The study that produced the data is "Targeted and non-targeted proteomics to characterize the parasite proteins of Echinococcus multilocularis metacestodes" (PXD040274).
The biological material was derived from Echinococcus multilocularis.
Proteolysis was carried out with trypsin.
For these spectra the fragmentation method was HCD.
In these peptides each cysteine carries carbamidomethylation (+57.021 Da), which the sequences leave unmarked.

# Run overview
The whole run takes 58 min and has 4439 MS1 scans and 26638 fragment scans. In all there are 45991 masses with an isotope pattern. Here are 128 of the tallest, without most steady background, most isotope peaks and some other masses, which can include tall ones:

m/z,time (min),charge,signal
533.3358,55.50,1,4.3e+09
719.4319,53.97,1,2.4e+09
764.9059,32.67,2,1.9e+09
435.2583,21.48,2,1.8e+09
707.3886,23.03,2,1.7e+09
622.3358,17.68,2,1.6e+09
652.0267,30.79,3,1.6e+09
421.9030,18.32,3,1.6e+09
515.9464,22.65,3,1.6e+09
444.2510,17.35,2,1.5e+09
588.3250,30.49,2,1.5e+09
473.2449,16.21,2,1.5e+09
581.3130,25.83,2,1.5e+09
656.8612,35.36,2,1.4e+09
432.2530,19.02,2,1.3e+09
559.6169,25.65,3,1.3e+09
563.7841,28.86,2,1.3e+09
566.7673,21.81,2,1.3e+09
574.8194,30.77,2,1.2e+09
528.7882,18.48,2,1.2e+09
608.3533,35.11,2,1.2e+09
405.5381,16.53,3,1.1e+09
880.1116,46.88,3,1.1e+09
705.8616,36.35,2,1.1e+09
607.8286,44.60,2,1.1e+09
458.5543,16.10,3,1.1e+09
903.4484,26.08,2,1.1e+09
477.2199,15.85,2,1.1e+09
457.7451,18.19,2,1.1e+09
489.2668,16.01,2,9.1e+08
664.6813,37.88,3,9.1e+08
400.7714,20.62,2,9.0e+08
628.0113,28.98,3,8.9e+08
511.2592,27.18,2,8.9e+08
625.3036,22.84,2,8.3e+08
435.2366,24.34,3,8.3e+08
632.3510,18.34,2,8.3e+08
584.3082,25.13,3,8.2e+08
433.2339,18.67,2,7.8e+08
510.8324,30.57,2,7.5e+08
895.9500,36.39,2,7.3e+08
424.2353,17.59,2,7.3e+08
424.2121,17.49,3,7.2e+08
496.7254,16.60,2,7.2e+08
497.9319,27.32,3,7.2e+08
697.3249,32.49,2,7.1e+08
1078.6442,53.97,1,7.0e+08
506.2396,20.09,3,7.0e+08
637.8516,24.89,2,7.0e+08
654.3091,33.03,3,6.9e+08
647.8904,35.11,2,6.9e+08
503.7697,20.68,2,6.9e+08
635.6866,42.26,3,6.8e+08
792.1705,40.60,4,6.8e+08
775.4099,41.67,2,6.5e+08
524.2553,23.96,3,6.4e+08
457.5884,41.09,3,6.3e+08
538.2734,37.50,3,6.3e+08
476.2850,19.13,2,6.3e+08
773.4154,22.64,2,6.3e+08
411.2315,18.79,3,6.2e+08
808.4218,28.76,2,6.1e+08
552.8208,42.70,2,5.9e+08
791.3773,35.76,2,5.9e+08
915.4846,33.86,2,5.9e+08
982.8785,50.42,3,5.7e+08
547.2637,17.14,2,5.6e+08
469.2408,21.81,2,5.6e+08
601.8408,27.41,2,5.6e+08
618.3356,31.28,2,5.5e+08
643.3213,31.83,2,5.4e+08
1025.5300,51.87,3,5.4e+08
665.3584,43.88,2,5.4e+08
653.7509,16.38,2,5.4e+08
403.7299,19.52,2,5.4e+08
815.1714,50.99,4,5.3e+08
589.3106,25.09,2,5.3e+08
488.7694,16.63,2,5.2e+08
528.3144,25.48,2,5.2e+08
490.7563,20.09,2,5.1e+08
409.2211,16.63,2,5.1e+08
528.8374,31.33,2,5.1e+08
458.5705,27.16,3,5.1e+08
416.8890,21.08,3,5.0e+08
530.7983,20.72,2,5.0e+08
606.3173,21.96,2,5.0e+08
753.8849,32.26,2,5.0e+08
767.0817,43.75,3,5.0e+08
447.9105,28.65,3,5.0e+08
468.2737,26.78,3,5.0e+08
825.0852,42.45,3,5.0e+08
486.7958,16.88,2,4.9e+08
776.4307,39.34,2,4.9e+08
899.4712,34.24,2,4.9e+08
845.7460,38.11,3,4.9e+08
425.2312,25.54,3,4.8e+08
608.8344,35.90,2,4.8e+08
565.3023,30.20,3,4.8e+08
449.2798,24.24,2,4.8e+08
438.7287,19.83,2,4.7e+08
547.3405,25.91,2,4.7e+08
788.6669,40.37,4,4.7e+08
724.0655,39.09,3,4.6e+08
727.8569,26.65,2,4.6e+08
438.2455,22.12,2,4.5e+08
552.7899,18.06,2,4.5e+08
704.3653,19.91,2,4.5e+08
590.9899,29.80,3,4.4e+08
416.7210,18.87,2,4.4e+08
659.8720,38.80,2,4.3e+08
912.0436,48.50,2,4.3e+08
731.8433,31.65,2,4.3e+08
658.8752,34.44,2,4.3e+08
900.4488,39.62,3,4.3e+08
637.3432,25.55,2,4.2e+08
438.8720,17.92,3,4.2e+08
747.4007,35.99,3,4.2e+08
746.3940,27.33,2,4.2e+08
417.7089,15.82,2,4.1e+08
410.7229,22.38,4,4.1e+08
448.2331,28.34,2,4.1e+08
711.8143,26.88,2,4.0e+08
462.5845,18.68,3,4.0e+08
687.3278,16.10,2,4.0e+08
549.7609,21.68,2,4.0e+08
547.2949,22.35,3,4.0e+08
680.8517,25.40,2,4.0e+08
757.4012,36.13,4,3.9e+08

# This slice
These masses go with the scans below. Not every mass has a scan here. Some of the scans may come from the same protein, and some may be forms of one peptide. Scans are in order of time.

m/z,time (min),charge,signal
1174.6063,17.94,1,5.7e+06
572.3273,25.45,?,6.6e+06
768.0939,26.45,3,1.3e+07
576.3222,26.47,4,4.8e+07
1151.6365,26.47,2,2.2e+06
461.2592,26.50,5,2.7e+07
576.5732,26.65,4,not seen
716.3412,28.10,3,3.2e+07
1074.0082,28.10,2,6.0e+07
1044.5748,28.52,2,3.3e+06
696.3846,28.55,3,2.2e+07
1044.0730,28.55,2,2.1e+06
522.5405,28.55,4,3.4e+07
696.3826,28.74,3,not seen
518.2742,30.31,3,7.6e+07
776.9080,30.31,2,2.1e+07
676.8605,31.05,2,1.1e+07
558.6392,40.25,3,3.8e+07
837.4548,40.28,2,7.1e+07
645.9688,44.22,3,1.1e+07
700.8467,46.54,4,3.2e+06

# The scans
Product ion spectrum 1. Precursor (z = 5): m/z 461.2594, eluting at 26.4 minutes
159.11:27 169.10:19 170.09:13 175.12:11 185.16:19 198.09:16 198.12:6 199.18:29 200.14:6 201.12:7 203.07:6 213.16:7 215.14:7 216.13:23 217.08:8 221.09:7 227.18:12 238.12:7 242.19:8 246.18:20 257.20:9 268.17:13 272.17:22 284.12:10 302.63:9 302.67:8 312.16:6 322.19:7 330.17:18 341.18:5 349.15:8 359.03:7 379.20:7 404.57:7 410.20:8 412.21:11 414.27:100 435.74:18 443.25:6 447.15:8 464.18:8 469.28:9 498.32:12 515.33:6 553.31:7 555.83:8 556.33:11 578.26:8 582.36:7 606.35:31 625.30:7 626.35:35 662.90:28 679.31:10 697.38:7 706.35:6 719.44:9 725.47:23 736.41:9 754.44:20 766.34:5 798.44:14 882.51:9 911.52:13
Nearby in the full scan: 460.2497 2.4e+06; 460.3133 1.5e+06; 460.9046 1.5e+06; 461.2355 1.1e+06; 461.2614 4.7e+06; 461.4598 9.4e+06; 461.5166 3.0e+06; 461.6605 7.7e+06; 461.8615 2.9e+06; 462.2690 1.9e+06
Matched peaks: y2 at 246.18; y3++ at 159.11; y4 at 414.27; y6 at 626.35; y7 at 754.44; y9++ at 498.32; y10++ at 555.83; y11++ at 606.35; y11+++ at 404.57; y12++ at 662.90; y13++ at 719.44; b2 at 216.13; b3 at 379.20; b6 at 679.31; b7 at 766.34; b2-H2O at 198.12; internal PA at 169.10; internal VI-CO at 185.16; internal IL-CO at 199.18; internal DS at 203.07; internal VI at 213.16; internal LT at 215.14; internal TD at 217.08; internal YG at 221.09; internal IL at 227.18; internal IK at 242.19; internal KK at 257.20; internal PAV at 268.17; internal DPA at 284.12; internal LTD-H2O at 312.16; internal LTD at 330.17; internal KPD at 341.18; internal YGQ at 349.15; internal ILTD at 443.25; internal YGQD at 464.18; internal KKPD at 469.28
Sequence: SKYGQDSVILTDIKKPDPAVK
ID confidence: 0.99
Protein: L-threonine 3-dehydrogenase, mitochondrial (EmuJ_000511900, A0A068Y017)

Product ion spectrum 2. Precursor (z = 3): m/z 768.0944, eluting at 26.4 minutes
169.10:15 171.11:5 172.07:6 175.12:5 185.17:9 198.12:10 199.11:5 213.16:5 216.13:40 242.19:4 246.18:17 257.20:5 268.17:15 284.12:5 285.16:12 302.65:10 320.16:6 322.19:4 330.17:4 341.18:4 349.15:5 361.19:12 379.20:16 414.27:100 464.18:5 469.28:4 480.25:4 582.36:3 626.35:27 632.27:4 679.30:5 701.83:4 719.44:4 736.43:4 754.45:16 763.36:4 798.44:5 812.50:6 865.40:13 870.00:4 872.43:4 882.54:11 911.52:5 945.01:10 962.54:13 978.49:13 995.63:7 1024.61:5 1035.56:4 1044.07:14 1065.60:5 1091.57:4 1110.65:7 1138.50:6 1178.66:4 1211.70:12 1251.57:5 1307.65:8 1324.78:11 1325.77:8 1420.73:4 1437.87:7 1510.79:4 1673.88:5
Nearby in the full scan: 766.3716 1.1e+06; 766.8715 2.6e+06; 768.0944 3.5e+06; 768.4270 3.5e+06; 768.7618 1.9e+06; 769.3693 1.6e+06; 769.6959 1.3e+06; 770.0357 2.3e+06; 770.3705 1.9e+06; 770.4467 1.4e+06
The same neutral mass as scan 1, in a different charge state and at about the same time. Shared peaks include that scan's b2, b3, y2, y4, y6, y7 and y13++.
Matched peaks: y2 at 246.18; y4 at 414.27; y6 at 626.35; y7 at 754.45; y8 at 882.54; y9 at 995.63; y10 at 1110.65; y11 at 1211.70; y12 at 1324.78; y13 at 1437.87; y13++ at 719.44; y16++ at 870.00; y18++ at 962.54; y19++ at 1044.07; b2 at 216.13; b3 at 379.20; b8 at 865.40; b9 at 978.49; b10 at 1091.57; b12 at 1307.65; b13 at 1420.73; b17++ at 945.01; y7-H2O at 736.43; y19-NH3++ at 1035.56; b2-H2O at 198.12; b2-NH3 at 199.11; b3-H2O at 361.19; internal PA at 169.10; internal AV at 171.11; internal VI-CO at 185.17; internal VI at 213.16; internal IK at 242.19; internal KK at 257.20; internal PAV at 268.17; internal DPA at 284.12; internal LTD at 330.17; internal KPD at 341.18; internal YGQ at 349.15; internal YGQD at 464.18; internal KKPD at 469.28; internal PDPAV at 480.25
Sequence: SKYGQDSVILTDIKKPDPAVK
ID confidence: 0.99
Protein: L-threonine 3-dehydrogenase, mitochondrial (EmuJ_000511900, A0A068Y017)

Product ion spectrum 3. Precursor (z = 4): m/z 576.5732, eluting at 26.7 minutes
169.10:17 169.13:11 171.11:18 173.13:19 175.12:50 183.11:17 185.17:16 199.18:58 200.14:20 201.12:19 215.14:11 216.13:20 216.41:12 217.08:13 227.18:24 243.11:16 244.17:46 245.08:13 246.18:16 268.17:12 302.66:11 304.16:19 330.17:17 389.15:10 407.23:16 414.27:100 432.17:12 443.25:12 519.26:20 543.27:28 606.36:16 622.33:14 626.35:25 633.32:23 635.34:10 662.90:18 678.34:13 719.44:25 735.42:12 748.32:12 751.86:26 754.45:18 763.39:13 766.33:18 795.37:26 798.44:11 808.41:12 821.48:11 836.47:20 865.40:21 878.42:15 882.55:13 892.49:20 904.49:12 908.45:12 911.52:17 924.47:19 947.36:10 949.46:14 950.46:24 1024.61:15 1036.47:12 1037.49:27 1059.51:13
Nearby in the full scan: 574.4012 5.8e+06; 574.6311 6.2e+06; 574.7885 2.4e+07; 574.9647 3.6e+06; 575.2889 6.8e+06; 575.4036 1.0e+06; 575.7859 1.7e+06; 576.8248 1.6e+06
Matched peaks: y2 at 246.18; y4 at 414.27; y6 at 626.35; y7 at 754.45; y8 at 882.55; y11++ at 606.36; y12++ at 662.90; y13++ at 719.44; b2 at 216.13; b7 at 766.33; b8 at 865.40; b7-H2O at 748.32; internal PAV at 268.17; internal LTD at 330.17; internal ILTD at 443.25
Sequence: SKYGQDSVILTDIKKPDPAVK as its M+1 isotope
ID confidence: 0.99
Protein: L-threonine 3-dehydrogenase, mitochondrial (EmuJ_000511900, A0A068Y017)

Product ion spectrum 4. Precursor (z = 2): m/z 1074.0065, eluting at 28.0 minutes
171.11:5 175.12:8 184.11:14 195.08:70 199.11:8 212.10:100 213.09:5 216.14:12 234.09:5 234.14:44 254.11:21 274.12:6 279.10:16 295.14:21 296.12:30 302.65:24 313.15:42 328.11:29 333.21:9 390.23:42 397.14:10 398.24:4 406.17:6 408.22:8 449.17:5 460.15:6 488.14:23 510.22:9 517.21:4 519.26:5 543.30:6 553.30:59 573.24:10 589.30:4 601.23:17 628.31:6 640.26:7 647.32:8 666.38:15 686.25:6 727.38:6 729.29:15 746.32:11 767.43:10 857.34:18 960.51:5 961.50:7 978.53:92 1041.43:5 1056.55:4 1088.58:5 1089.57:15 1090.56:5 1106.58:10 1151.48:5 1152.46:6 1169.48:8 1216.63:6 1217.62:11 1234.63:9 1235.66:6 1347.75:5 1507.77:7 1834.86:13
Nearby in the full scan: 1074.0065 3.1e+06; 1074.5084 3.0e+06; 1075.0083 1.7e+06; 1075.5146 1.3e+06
Matched peaks: y2 at 234.14; y3 at 333.21; y4 at 390.23; y5 at 553.30; y6 at 666.38; y7 at 767.43; y9 at 978.53; y10 at 1106.58; y11 at 1234.63; y12 at 1347.75; y13 at 1507.77; y16 at 1834.86; b2 at 212.10; b3 at 313.15; b6 at 640.26; b9 at 1041.43; b10 at 1169.48; y2-H2O at 216.14; y9-H2O at 960.51; y9-NH3 at 961.50; y10-H2O at 1088.58; y10-NH3 at 1089.57; y11-H2O at 1216.63; y11-NH3 at 1217.62; b2-NH3 at 195.08; b3-H2O at 295.14; b3-NH3 at 296.12; b10-H2O at 1151.48; b10-NH3 at 1152.46; a2 at 184.11; internal PT-CO at 171.11; internal PT at 199.11; internal PD at 213.09; internal CI at 274.12; internal PDD at 328.11; internal PDDC at 488.14; internal DCIQ at 517.21; internal PNTIY at 589.30; internal PDDCI at 601.23; internal PTPDDC at 686.25; internal PDDCIQ at 729.29
Sequence: NPTPDDCIQQPNTIYGVSK
ID confidence: 0.99
Protein: L-threonine 3-dehydrogenase, mitochondrial (EmuJ_000511900, A0A068Y017)

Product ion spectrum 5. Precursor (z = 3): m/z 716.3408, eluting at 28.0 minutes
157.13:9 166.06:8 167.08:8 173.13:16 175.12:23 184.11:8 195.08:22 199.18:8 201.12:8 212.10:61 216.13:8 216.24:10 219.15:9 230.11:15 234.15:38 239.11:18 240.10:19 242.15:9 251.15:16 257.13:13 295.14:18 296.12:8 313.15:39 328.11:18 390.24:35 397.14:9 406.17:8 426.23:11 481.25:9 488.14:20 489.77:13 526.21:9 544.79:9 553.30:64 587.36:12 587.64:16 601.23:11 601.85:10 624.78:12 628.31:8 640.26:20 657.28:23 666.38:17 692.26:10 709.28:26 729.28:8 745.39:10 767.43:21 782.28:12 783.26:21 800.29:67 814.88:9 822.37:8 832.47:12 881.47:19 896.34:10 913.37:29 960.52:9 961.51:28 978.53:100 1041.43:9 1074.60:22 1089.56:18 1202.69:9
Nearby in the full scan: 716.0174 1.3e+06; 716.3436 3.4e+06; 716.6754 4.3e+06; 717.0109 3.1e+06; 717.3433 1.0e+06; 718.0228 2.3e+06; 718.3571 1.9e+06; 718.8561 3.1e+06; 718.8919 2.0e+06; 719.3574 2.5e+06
The same neutral mass as scan 4, at another charge and at about the same time. Shared peaks include that scan's b6, b9, y2, y4, y5, y6, y7 and y9.
Matched peaks: y2 at 234.15; y4 at 390.24; y5 at 553.30; y6 at 666.38; y7 at 767.43; y8 at 881.47; y9 at 978.53; y9++ at 489.77; b2 at 212.10; b3 at 313.15; b6 at 640.26; b7 at 800.29; b8 at 913.37; b9 at 1041.43; y2-H2O at 216.13; y9-H2O at 960.52; y9-NH3++ at 481.25; y10-NH3 at 1089.56; y10-H2O++ at 544.79; b2-NH3 at 195.08; b3-H2O at 295.14; b3-NH3 at 296.12; b7-H2O at 782.28; b7-NH3 at 783.26; b8-NH3 at 896.34; a2 at 184.11; internal IQ at 242.15; internal QQ at 257.13; internal PDD at 328.11; internal PNTI at 426.23; internal PDDC at 488.14; internal PTPDD at 526.21; internal PDDCI at 601.23
Sequence: NPTPDDCIQQPNTIYGVSK
ID confidence: 0.99
Protein: L-threonine 3-dehydrogenase, mitochondrial (EmuJ_000511900, A0A068Y017)

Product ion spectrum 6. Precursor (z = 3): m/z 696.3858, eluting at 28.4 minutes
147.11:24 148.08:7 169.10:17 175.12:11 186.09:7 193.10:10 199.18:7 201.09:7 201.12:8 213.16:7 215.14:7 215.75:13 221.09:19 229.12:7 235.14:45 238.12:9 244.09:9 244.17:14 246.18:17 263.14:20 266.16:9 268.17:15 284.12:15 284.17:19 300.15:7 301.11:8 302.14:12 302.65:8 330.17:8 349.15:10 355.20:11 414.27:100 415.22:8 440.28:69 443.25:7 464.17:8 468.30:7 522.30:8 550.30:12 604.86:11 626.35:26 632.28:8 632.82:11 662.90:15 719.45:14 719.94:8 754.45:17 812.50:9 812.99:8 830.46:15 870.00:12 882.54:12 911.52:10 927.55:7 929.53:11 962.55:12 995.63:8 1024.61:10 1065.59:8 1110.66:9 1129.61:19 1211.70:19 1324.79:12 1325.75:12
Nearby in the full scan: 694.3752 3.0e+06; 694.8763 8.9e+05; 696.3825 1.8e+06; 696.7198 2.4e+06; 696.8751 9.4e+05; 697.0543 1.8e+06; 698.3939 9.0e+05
Against scan 1, the neutral mass is about 215.13 Da lighter. Recurring here: scan 1's y2, y4, y6, y7 and y12++.
Matched peaks: y1 at 147.11; y2 at 246.18; y4 at 414.27; y6 at 626.35; y7 at 754.45; y8 at 882.54; y9 at 995.63; y10 at 1110.66; y11 at 1211.70; y12 at 1324.79; y12++ at 662.90; y15++ at 812.50; y16++ at 870.00; y18++ at 962.55; b2 at 221.09; b3 at 349.15; a2 at 193.10; internal PAV at 268.17; internal DPA at 284.12; internal GQD at 301.11; internal DSV at 302.14; internal LTD at 330.17; internal DSVI at 415.22; internal ILTD at 443.25
Sequence: YGQDSVILTDIKKPDPAVK
ID confidence: 0.99
Protein: L-threonine 3-dehydrogenase, mitochondrial (EmuJ_000511900, A0A068Y017)

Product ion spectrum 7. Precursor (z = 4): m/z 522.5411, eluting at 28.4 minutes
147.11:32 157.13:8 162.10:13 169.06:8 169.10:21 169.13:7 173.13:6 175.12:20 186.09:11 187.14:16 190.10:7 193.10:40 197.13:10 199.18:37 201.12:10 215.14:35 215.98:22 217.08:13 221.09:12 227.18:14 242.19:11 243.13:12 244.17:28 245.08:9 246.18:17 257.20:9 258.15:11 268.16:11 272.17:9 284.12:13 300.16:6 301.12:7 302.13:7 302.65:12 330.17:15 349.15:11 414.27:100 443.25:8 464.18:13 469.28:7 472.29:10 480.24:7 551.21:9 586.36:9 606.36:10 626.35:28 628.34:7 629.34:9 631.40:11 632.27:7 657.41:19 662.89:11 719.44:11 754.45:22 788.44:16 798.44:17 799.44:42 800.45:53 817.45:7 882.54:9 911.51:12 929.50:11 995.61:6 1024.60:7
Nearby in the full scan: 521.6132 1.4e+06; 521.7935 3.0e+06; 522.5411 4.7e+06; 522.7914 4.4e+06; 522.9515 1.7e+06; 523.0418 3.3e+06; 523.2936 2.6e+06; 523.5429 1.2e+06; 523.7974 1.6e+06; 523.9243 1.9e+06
The same neutral mass as scan 6, at another charge and at about the same time. Recurring here: scan 6's b3, y1, y2, y4, y6, y7, y8 and y12++.
Matched peaks: y1 at 147.11; y2 at 246.18; y4 at 414.27; y6 at 626.35; y7 at 754.45; y8 at 882.54; y11++ at 606.36; y12++ at 662.89; y13++ at 719.44; b2 at 221.09; b3 at 349.15; b4 at 464.18; b5 at 551.21; b6-H2O at 632.27; a2 at 193.10; internal PAV at 268.16; internal DPA at 284.12; internal GQD at 301.12; internal DSV at 302.13; internal LTD at 330.17; internal ILTD at 443.25; internal KKPD at 469.28; internal PDPAV at 480.24
Sequence: YGQDSVILTDIKKPDPAVK
ID confidence: 0.99
Protein: L-threonine 3-dehydrogenase, mitochondrial (EmuJ_000511900, A0A068Y017)

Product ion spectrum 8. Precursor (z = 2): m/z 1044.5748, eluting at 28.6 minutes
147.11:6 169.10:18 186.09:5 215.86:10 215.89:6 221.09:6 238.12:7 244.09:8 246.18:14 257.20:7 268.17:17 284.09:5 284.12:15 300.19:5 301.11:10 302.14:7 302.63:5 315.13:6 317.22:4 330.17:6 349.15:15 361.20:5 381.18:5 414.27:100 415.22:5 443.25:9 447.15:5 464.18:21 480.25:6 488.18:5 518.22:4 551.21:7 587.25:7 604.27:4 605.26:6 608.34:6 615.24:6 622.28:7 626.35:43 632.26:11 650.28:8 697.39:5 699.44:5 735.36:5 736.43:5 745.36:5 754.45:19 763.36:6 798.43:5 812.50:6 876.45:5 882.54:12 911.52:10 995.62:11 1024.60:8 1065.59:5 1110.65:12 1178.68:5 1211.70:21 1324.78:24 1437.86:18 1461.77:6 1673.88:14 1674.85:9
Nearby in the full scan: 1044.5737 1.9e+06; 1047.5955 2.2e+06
Matched peaks: y1 at 147.11; y2 at 246.18; y3 at 317.22; y4 at 414.27; y6 at 626.35; y7 at 754.45; y8 at 882.54; y9 at 995.62; y10 at 1110.65; y11 at 1211.70; y12 at 1324.78; y13 at 1437.86; b2 at 221.09; b3 at 349.15; b4 at 464.18; b5 at 551.21; b6 at 650.28; b7 at 763.36; b8 at 876.45; b15 at 1673.88; y3-NH3 at 300.19; y6-H2O at 608.34; y7-H2O at 736.43; b4-NH3 at 447.15; b6-H2O at 632.26; b7-H2O at 745.36; a6 at 622.28; internal PA at 169.10; internal GQ at 186.09; internal QD at 244.09; internal KK at 257.20; internal PAV at 268.17; internal DPA at 284.12; internal GQD at 301.11; internal DSV at 302.14; internal LTD at 330.17; internal PDPA at 381.18; internal DSVI at 415.22; internal ILTD at 443.25; internal PDPAV at 480.25
Sequence: YGQDSVILTDIKKPDPAVK as its M+1 isotope
ID confidence: 0.99
Protein: L-threonine 3-dehydrogenase, mitochondrial (EmuJ_000511900, A0A068Y017)

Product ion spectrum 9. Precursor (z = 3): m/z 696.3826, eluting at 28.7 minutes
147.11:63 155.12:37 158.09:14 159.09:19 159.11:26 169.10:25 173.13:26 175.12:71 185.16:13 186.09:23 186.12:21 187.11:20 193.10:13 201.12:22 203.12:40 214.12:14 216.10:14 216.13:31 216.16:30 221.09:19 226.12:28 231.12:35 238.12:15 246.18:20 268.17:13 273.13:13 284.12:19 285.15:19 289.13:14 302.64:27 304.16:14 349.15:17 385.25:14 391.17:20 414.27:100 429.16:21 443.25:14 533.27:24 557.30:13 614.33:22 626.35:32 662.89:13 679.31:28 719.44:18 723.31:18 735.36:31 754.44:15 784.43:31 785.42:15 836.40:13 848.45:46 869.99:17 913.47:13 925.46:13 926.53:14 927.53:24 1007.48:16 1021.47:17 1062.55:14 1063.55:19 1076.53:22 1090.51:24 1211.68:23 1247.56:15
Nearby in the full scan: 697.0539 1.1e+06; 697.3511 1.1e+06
Same neutral mass as scan 7, in a different charge state and at about the same time. Recurring here: that scan's b3, y1, y2, y4, y6, y7, y12++ and y13++.
Matched peaks: y1 at 147.11; y2 at 246.18; y3++ at 159.11; y4 at 414.27; y6 at 626.35; y7 at 754.44; y11 at 1211.68; y12++ at 662.89; y13++ at 719.44; y16++ at 869.99; b2 at 221.09; b3 at 349.15; a2 at 193.10; internal PAV at 268.17; internal DPA at 284.12
Sequence: YGQDSVILTDIKKPDPAVK
ID confidence: 0.99
Protein: L-threonine 3-dehydrogenase, mitochondrial (EmuJ_000511900, A0A068Y017)

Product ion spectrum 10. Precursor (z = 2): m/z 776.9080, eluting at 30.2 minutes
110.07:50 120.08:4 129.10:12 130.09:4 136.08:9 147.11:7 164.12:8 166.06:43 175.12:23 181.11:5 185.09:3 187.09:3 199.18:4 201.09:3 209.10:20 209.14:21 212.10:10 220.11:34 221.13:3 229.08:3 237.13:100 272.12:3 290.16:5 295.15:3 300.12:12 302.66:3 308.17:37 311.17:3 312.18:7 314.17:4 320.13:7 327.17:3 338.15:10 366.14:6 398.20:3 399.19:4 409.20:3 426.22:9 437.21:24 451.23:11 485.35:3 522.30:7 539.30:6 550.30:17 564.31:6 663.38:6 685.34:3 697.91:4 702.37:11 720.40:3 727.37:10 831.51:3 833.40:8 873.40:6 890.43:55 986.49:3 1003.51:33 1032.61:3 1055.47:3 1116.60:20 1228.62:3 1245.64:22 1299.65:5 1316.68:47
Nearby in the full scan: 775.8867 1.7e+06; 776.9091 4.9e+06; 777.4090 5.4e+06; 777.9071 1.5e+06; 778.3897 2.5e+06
Matched peaks: y1 at 175.12; y2 at 312.18; y3 at 426.22; y4 at 539.30; y5 at 702.37; y6 at 833.40; y7 at 890.43; y8 at 1003.51; y9 at 1116.60; y10 at 1245.64; y11 at 1316.68; y12++ at 727.37; b2 at 237.13; b3 at 308.17; b4 at 437.21; b5 at 550.30; b6 at 663.38; b7 at 720.40; y2-NH3 at 295.15; y5-NH3 at 685.34; y7-NH3 at 873.40; y8-NH3 at 986.49; y10-NH3 at 1228.62; y11-NH3 at 1299.65; b3-H2O at 290.16; a2 at 209.14; a5 at 522.30; internal HA-CO at 181.11; internal AE at 201.09; internal HA at 209.10; internal AEL at 314.17; internal HAE-H2O at 320.13; internal HAE at 338.15; internal HAEL at 451.23; imm H at 110.07; imm Y at 136.08
Sequence: VHAELLGMYLNHR
ID confidence: 0.99
Protein: L-threonine 3-dehydrogenase, mitochondrial (EmuJ_000511900, A0A068Y017)

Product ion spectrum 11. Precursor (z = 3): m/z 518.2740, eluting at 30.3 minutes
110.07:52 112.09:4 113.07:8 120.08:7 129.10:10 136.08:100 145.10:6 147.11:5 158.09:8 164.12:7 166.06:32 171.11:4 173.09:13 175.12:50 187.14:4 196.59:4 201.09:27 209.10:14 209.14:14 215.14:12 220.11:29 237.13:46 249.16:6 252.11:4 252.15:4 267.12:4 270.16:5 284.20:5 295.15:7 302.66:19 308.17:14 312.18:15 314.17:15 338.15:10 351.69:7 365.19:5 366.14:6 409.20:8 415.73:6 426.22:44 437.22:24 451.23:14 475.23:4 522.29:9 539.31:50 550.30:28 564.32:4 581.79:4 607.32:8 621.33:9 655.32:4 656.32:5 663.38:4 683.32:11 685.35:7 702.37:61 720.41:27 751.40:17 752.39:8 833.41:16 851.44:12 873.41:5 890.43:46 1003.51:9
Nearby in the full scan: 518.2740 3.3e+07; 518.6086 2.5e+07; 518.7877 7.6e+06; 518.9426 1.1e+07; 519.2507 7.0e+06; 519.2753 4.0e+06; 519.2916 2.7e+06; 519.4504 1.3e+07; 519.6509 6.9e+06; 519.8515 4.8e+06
Same neutral mass as scan 10, in a different charge state and at about the same time. Shared peaks include scan 10's y1, y2, y3, y4, y5, y6, y7 and y8.
Matched peaks: y1 at 175.12; y2 at 312.18; y3 at 426.22; y4 at 539.31; y4++ at 270.16; y5 at 702.37; y5++ at 351.69; y6 at 833.41; y7 at 890.43; y8 at 1003.51; b2 at 237.13; b3 at 308.17; b4 at 437.22; b5 at 550.30; b6 at 663.38; b7 at 720.41; b8 at 851.44; y1-NH3 at 158.09; y2-NH3 at 295.15; y3-NH3 at 409.20; y5-NH3 at 685.35; y7-NH3 at 873.41; a2 at 209.14; internal LG at 171.11; internal AE-CO at 173.09; internal AE at 201.09; internal HA at 209.10; internal NH at 252.11; internal LLG at 284.20; internal AEL at 314.17; internal HAE at 338.15; internal HAEL at 451.23; imm H at 110.07; imm R-NH3 at 112.09; imm Y at 136.08
Sequence: VHAELLGMYLNHR
ID confidence: 0.99
Protein: L-threonine 3-dehydrogenase, mitochondrial (EmuJ_000511900, A0A068Y017)

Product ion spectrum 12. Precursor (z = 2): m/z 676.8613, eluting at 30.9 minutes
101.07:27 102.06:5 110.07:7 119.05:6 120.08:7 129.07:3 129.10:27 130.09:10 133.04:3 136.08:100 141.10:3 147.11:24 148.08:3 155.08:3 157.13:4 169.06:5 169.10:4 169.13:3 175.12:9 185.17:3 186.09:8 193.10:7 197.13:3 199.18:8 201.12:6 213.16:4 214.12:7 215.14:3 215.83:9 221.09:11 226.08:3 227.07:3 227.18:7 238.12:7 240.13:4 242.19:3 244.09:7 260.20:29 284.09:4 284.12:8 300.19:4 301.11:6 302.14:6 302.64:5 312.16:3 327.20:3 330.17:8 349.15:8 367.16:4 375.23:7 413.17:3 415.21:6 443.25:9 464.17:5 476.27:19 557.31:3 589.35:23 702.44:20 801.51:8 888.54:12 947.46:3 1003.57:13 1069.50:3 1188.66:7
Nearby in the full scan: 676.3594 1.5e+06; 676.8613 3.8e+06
Matched peaks: y1 at 147.11; y2 at 260.20; y3 at 375.23; y4 at 476.27; y5 at 589.35; y6 at 702.44; y7 at 801.51; y8 at 888.54; y9 at 1003.57; y11 at 1188.66; b2 at 221.09; b3 at 349.15; b4 at 464.17; y1-H2O at 129.10; y1-NH3 at 130.09; y2-H2O at 242.19; y10-H2O++ at 557.31; a2 at 193.10; internal VI-CO at 185.17; internal GQ at 186.09; internal LT-H2O at 197.13; internal IL-CO at 199.18; internal VI at 213.16; internal LT at 215.14; internal IL at 227.18; internal QD at 244.09; internal DSV-H2O at 284.12; internal SVI at 300.19; internal GQD at 301.11; internal DSV at 302.14; internal LTD-H2O at 312.16; internal LTD at 330.17; internal ILTD at 443.25; imm Q at 101.07; imm Y at 136.08
Sequence: YGQDSVILTDIK as its M+1 isotope
ID confidence: 0.99
Protein: L-threonine 3-dehydrogenase, mitochondrial (EmuJ_000511900, A0A068Y017)

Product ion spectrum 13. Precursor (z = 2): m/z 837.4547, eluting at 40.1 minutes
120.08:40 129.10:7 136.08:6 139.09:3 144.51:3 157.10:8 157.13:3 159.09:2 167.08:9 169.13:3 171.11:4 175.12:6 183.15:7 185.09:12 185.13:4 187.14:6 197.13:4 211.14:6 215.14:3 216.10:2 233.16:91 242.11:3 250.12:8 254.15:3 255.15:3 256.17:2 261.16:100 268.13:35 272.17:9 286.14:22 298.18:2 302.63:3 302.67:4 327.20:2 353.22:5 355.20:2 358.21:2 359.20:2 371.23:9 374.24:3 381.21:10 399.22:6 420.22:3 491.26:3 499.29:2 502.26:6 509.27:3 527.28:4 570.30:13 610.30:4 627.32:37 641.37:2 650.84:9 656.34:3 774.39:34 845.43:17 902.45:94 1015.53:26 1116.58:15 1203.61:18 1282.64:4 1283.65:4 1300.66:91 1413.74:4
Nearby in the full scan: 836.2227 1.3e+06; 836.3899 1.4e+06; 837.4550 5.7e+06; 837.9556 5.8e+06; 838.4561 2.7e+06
Matched peaks: y1 at 175.12; y2 at 272.17; y3 at 359.20; y5 at 570.30; y6 at 627.32; y7 at 774.39; y8 at 845.43; y9 at 902.45; y10 at 1015.53; y11 at 1116.58; y12 at 1203.61; y13 at 1300.66; y13++ at 650.84; y14 at 1413.74; b2 at 261.16; b3 at 374.24; y2-NH3 at 255.15; y6-NH3 at 610.30; y13-H2O at 1282.64; y13-NH3 at 1283.65; b6-H2O at 641.37; a2 at 233.16; internal PS-CO at 157.10; internal PS-H2O at 167.08; internal IG at 171.11; internal IP-CO at 183.15; internal PS at 185.09; internal TI-CO at 187.14; internal TI-H2O at 197.13; internal IP at 211.14; internal TI at 215.14; internal PST-H2O at 268.13; internal PST at 286.14; internal IPS at 298.18; internal FIP at 358.21; internal IPST at 399.22; internal PSTIGA at 527.28; imm F at 120.08
Sequence: LFIPSTIGAFGPNSPR
ID confidence: 0.99
Protein: L-threonine 3-dehydrogenase, mitochondrial (EmuJ_000511900, A0A068Y017)

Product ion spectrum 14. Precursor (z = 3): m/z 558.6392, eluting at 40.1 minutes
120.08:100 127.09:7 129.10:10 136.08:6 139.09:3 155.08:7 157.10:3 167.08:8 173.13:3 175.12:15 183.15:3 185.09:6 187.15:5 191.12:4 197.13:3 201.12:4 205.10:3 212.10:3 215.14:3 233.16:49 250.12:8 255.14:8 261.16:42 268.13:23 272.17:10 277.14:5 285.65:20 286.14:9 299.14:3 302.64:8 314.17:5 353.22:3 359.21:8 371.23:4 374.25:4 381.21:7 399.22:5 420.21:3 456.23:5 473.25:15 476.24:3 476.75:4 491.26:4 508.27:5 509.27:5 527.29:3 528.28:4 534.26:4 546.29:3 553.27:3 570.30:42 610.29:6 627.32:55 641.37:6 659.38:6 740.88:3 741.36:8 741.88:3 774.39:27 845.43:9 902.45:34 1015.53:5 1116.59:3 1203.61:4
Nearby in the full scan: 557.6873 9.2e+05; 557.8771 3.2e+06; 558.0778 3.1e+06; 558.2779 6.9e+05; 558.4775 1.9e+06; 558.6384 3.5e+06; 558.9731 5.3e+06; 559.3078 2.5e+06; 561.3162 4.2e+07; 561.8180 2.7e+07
The same neutral mass as scan 13, at another charge and at about the same time. The peaks in common include scan 13's y5, y6, y7, y8, y9, y10, y11 and y12.
Matched peaks: y1 at 175.12; y2 at 272.17; y3 at 359.21; y4 at 473.25; y5 at 570.30; y5++ at 285.65; y6 at 627.32; y6++ at 314.17; y7 at 774.39; y8 at 845.43; y9 at 902.45; y10 at 1015.53; y10++ at 508.27; y11 at 1116.59; y12 at 1203.61; b2 at 261.16; b3 at 374.25; b6 at 659.38; y2-NH3 at 255.14; y5-NH3 at 553.27; y5-NH3++ at 277.14; y6-NH3 at 610.29; b6-H2O at 641.37; a2 at 233.16; internal GP-CO at 127.09; internal GP at 155.08; internal PS-CO at 157.10; internal PS-H2O at 167.08; internal PS at 185.09; internal TI-CO at 187.15; internal TI-H2O at 197.13; internal FG at 205.10; internal PN at 212.10; internal TI at 215.14; internal PNS at 299.14; internal IPST at 399.22; internal PSTIGA at 527.29; imm F at 120.08
Sequence: LFIPSTIGAFGPNSPR
ID confidence: 0.99
Protein: L-threonine 3-dehydrogenase, mitochondrial (EmuJ_000511900, A0A068Y017)

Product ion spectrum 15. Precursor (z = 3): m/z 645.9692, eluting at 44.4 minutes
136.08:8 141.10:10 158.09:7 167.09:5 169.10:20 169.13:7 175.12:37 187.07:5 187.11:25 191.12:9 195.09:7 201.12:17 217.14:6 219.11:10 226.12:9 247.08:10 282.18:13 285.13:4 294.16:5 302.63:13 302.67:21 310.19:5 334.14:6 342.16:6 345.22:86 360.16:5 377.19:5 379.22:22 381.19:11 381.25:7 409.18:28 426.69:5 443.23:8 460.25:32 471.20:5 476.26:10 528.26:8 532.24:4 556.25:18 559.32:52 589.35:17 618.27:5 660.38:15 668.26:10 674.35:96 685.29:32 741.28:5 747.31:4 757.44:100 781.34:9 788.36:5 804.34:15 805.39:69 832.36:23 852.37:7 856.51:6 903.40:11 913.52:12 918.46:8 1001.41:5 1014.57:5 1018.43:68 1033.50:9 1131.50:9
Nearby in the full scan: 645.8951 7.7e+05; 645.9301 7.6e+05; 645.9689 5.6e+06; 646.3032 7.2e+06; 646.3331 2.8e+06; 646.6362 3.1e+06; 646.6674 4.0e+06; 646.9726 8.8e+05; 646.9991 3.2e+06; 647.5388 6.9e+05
Matched peaks: y1 at 175.12; y3 at 345.22; y4 at 460.25; y5 at 559.32; y6 at 674.35; y7 at 805.39; y8 at 918.46; y9 at 1033.50; b4 at 409.18; b5 at 556.25; b6 at 685.29; b7 at 832.36; b8 at 903.40; b9 at 1018.43; b10 at 1131.50; y1-NH3 at 158.09; y4-NH3 at 443.23; y7-NH3 at 788.36; b6-H2O++ at 334.14; a2 at 187.11; a4 at 381.19; a5 at 528.26; internal GH-CO at 167.09; internal AD at 187.07; internal GH at 195.09; internal MD at 247.08; internal HF at 285.13; internal VGH at 294.16; internal GHF at 342.16; internal GHFE at 471.20
Sequence: DVGHFEFADIMDVDGLR
ID confidence: 0.99
Protein: L-threonine 3-dehydrogenase, mitochondrial (EmuJ_000511900, A0A068Y017)
Likely interfering peptide: FAMCSAIAATGVPALVMAR, 3+, precursor 646.33. Ions: b2 at 219.11; y4 at 476.26; y5 at 589.35; y6 at 660.38; b6 at 668.26; y7 at 757.44; b7 at 781.34; b8 at 852.37; y8 at 856.51

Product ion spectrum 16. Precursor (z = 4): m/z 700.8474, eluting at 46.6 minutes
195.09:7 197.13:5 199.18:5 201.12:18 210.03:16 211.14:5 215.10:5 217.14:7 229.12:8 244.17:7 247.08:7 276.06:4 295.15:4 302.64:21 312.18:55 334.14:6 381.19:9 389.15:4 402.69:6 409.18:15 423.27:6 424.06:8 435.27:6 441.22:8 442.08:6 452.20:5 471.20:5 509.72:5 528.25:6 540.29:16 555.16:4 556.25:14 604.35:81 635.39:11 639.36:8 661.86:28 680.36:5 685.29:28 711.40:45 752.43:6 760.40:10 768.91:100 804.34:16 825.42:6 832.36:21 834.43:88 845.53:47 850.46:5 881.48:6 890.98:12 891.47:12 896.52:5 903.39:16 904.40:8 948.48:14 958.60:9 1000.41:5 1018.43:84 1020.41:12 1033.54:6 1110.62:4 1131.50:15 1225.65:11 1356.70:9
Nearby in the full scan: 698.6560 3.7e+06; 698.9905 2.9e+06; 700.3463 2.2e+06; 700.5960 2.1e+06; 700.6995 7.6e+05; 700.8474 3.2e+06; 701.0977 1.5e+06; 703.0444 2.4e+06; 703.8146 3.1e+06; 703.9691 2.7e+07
Matched peaks: y2 at 312.18; y3 at 441.22; y4 at 540.29; y5 at 639.36; y6 at 752.43; y7 at 881.48; y10++ at 604.35; y11++ at 661.86; y12++ at 711.40; y13++ at 768.91; y14++ at 834.43; y15++ at 890.98; y16++ at 948.48; b2 at 215.10; b4 at 409.18; b5 at 556.25; b6 at 685.29; b7 at 832.36; b8 at 903.39; b8++ at 452.20; b9 at 1018.43; b9++ at 509.72; b10 at 1131.50; y2-NH3 at 295.15; y13-NH3++ at 760.40; y14-H2O++ at 825.42; b6-H2O++ at 334.14; b9-H2O at 1000.41; a4 at 381.19; a5 at 528.25; internal GH at 195.09; internal DI-CO at 201.12; internal DI at 229.12; internal MD at 247.08; internal GHFE at 471.20
Sequence: DVGHFEFADIMDVDGLRELVVEHR as its M+2 isotope
ID confidence: 0.99
Protein: L-threonine 3-dehydrogenase, mitochondrial (EmuJ_000511900, A0A068Y017)

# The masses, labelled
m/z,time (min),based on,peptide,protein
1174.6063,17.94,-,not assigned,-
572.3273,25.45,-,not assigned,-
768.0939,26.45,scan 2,SKYGQDSVILTDIKKPDPAVK,"L-threonine 3-dehydrogenase, mitochondrial (A0A068Y017)"
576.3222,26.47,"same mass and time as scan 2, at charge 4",SKYGQDSVILTDIKKPDPAVK,"L-threonine 3-dehydrogenase, mitochondrial (A0A068Y017)"
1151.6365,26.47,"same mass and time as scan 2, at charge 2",SKYGQDSVILTDIKKPDPAVK,"L-threonine 3-dehydrogenase, mitochondrial (A0A068Y017)"
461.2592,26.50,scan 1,SKYGQDSVILTDIKKPDPAVK,"L-threonine 3-dehydrogenase, mitochondrial (A0A068Y017)"
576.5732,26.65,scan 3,SKYGQDSVILTDIKKPDPAVK as its M+1 isotope,"L-threonine 3-dehydrogenase, mitochondrial (A0A068Y017)"
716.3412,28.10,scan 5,NPTPDDCIQQPNTIYGVSK,"L-threonine 3-dehydrogenase, mitochondrial (A0A068Y017)"
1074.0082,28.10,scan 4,NPTPDDCIQQPNTIYGVSK,"L-threonine 3-dehydrogenase, mitochondrial (A0A068Y017)"
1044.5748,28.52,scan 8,YGQDSVILTDIKKPDPAVK as its M+1 isotope,"L-threonine 3-dehydrogenase, mitochondrial (A0A068Y017)"
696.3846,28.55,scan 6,YGQDSVILTDIKKPDPAVK,"L-threonine 3-dehydrogenase, mitochondrial (A0A068Y017)"
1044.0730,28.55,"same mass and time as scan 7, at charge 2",YGQDSVILTDIKKPDPAVK,"L-threonine 3-dehydrogenase, mitochondrial (A0A068Y017)"
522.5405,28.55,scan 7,YGQDSVILTDIKKPDPAVK,"L-threonine 3-dehydrogenase, mitochondrial (A0A068Y017)"
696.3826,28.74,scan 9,YGQDSVILTDIKKPDPAVK,"L-threonine 3-dehydrogenase, mitochondrial (A0A068Y017)"
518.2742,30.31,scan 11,VHAELLGMYLNHR,"L-threonine 3-dehydrogenase, mitochondrial (A0A068Y017)"
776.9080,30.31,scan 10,VHAELLGMYLNHR,"L-threonine 3-dehydrogenase, mitochondrial (A0A068Y017)"
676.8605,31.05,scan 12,YGQDSVILTDIK as its M+1 isotope,"L-threonine 3-dehydrogenase, mitochondrial (A0A068Y017)"
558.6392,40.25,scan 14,LFIPSTIGAFGPNSPR,"L-threonine 3-dehydrogenase, mitochondrial (A0A068Y017)"
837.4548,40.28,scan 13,LFIPSTIGAFGPNSPR,"L-threonine 3-dehydrogenase, mitochondrial (A0A068Y017)"
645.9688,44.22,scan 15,DVGHFEFADIMDVDGLR,"L-threonine 3-dehydrogenase, mitochondrial (A0A068Y017)"
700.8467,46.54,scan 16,DVGHFEFADIMDVDGLRELVVEHR as its M+2 isotope,"L-threonine 3-dehydrogenase, mitochondrial (A0A068Y017)"

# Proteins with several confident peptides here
- Scans 1, 2, 3, 4, 5, 6, 7, 8, 9, 10, 11, 12, 13, 14, 15 and 16: 8 peptides of L-threonine 3-dehydrogenase, mitochondrial (EmuJ_000511900, A0A068Y017). These scans cover residues 63-107 and 151-198 of its 362 residues.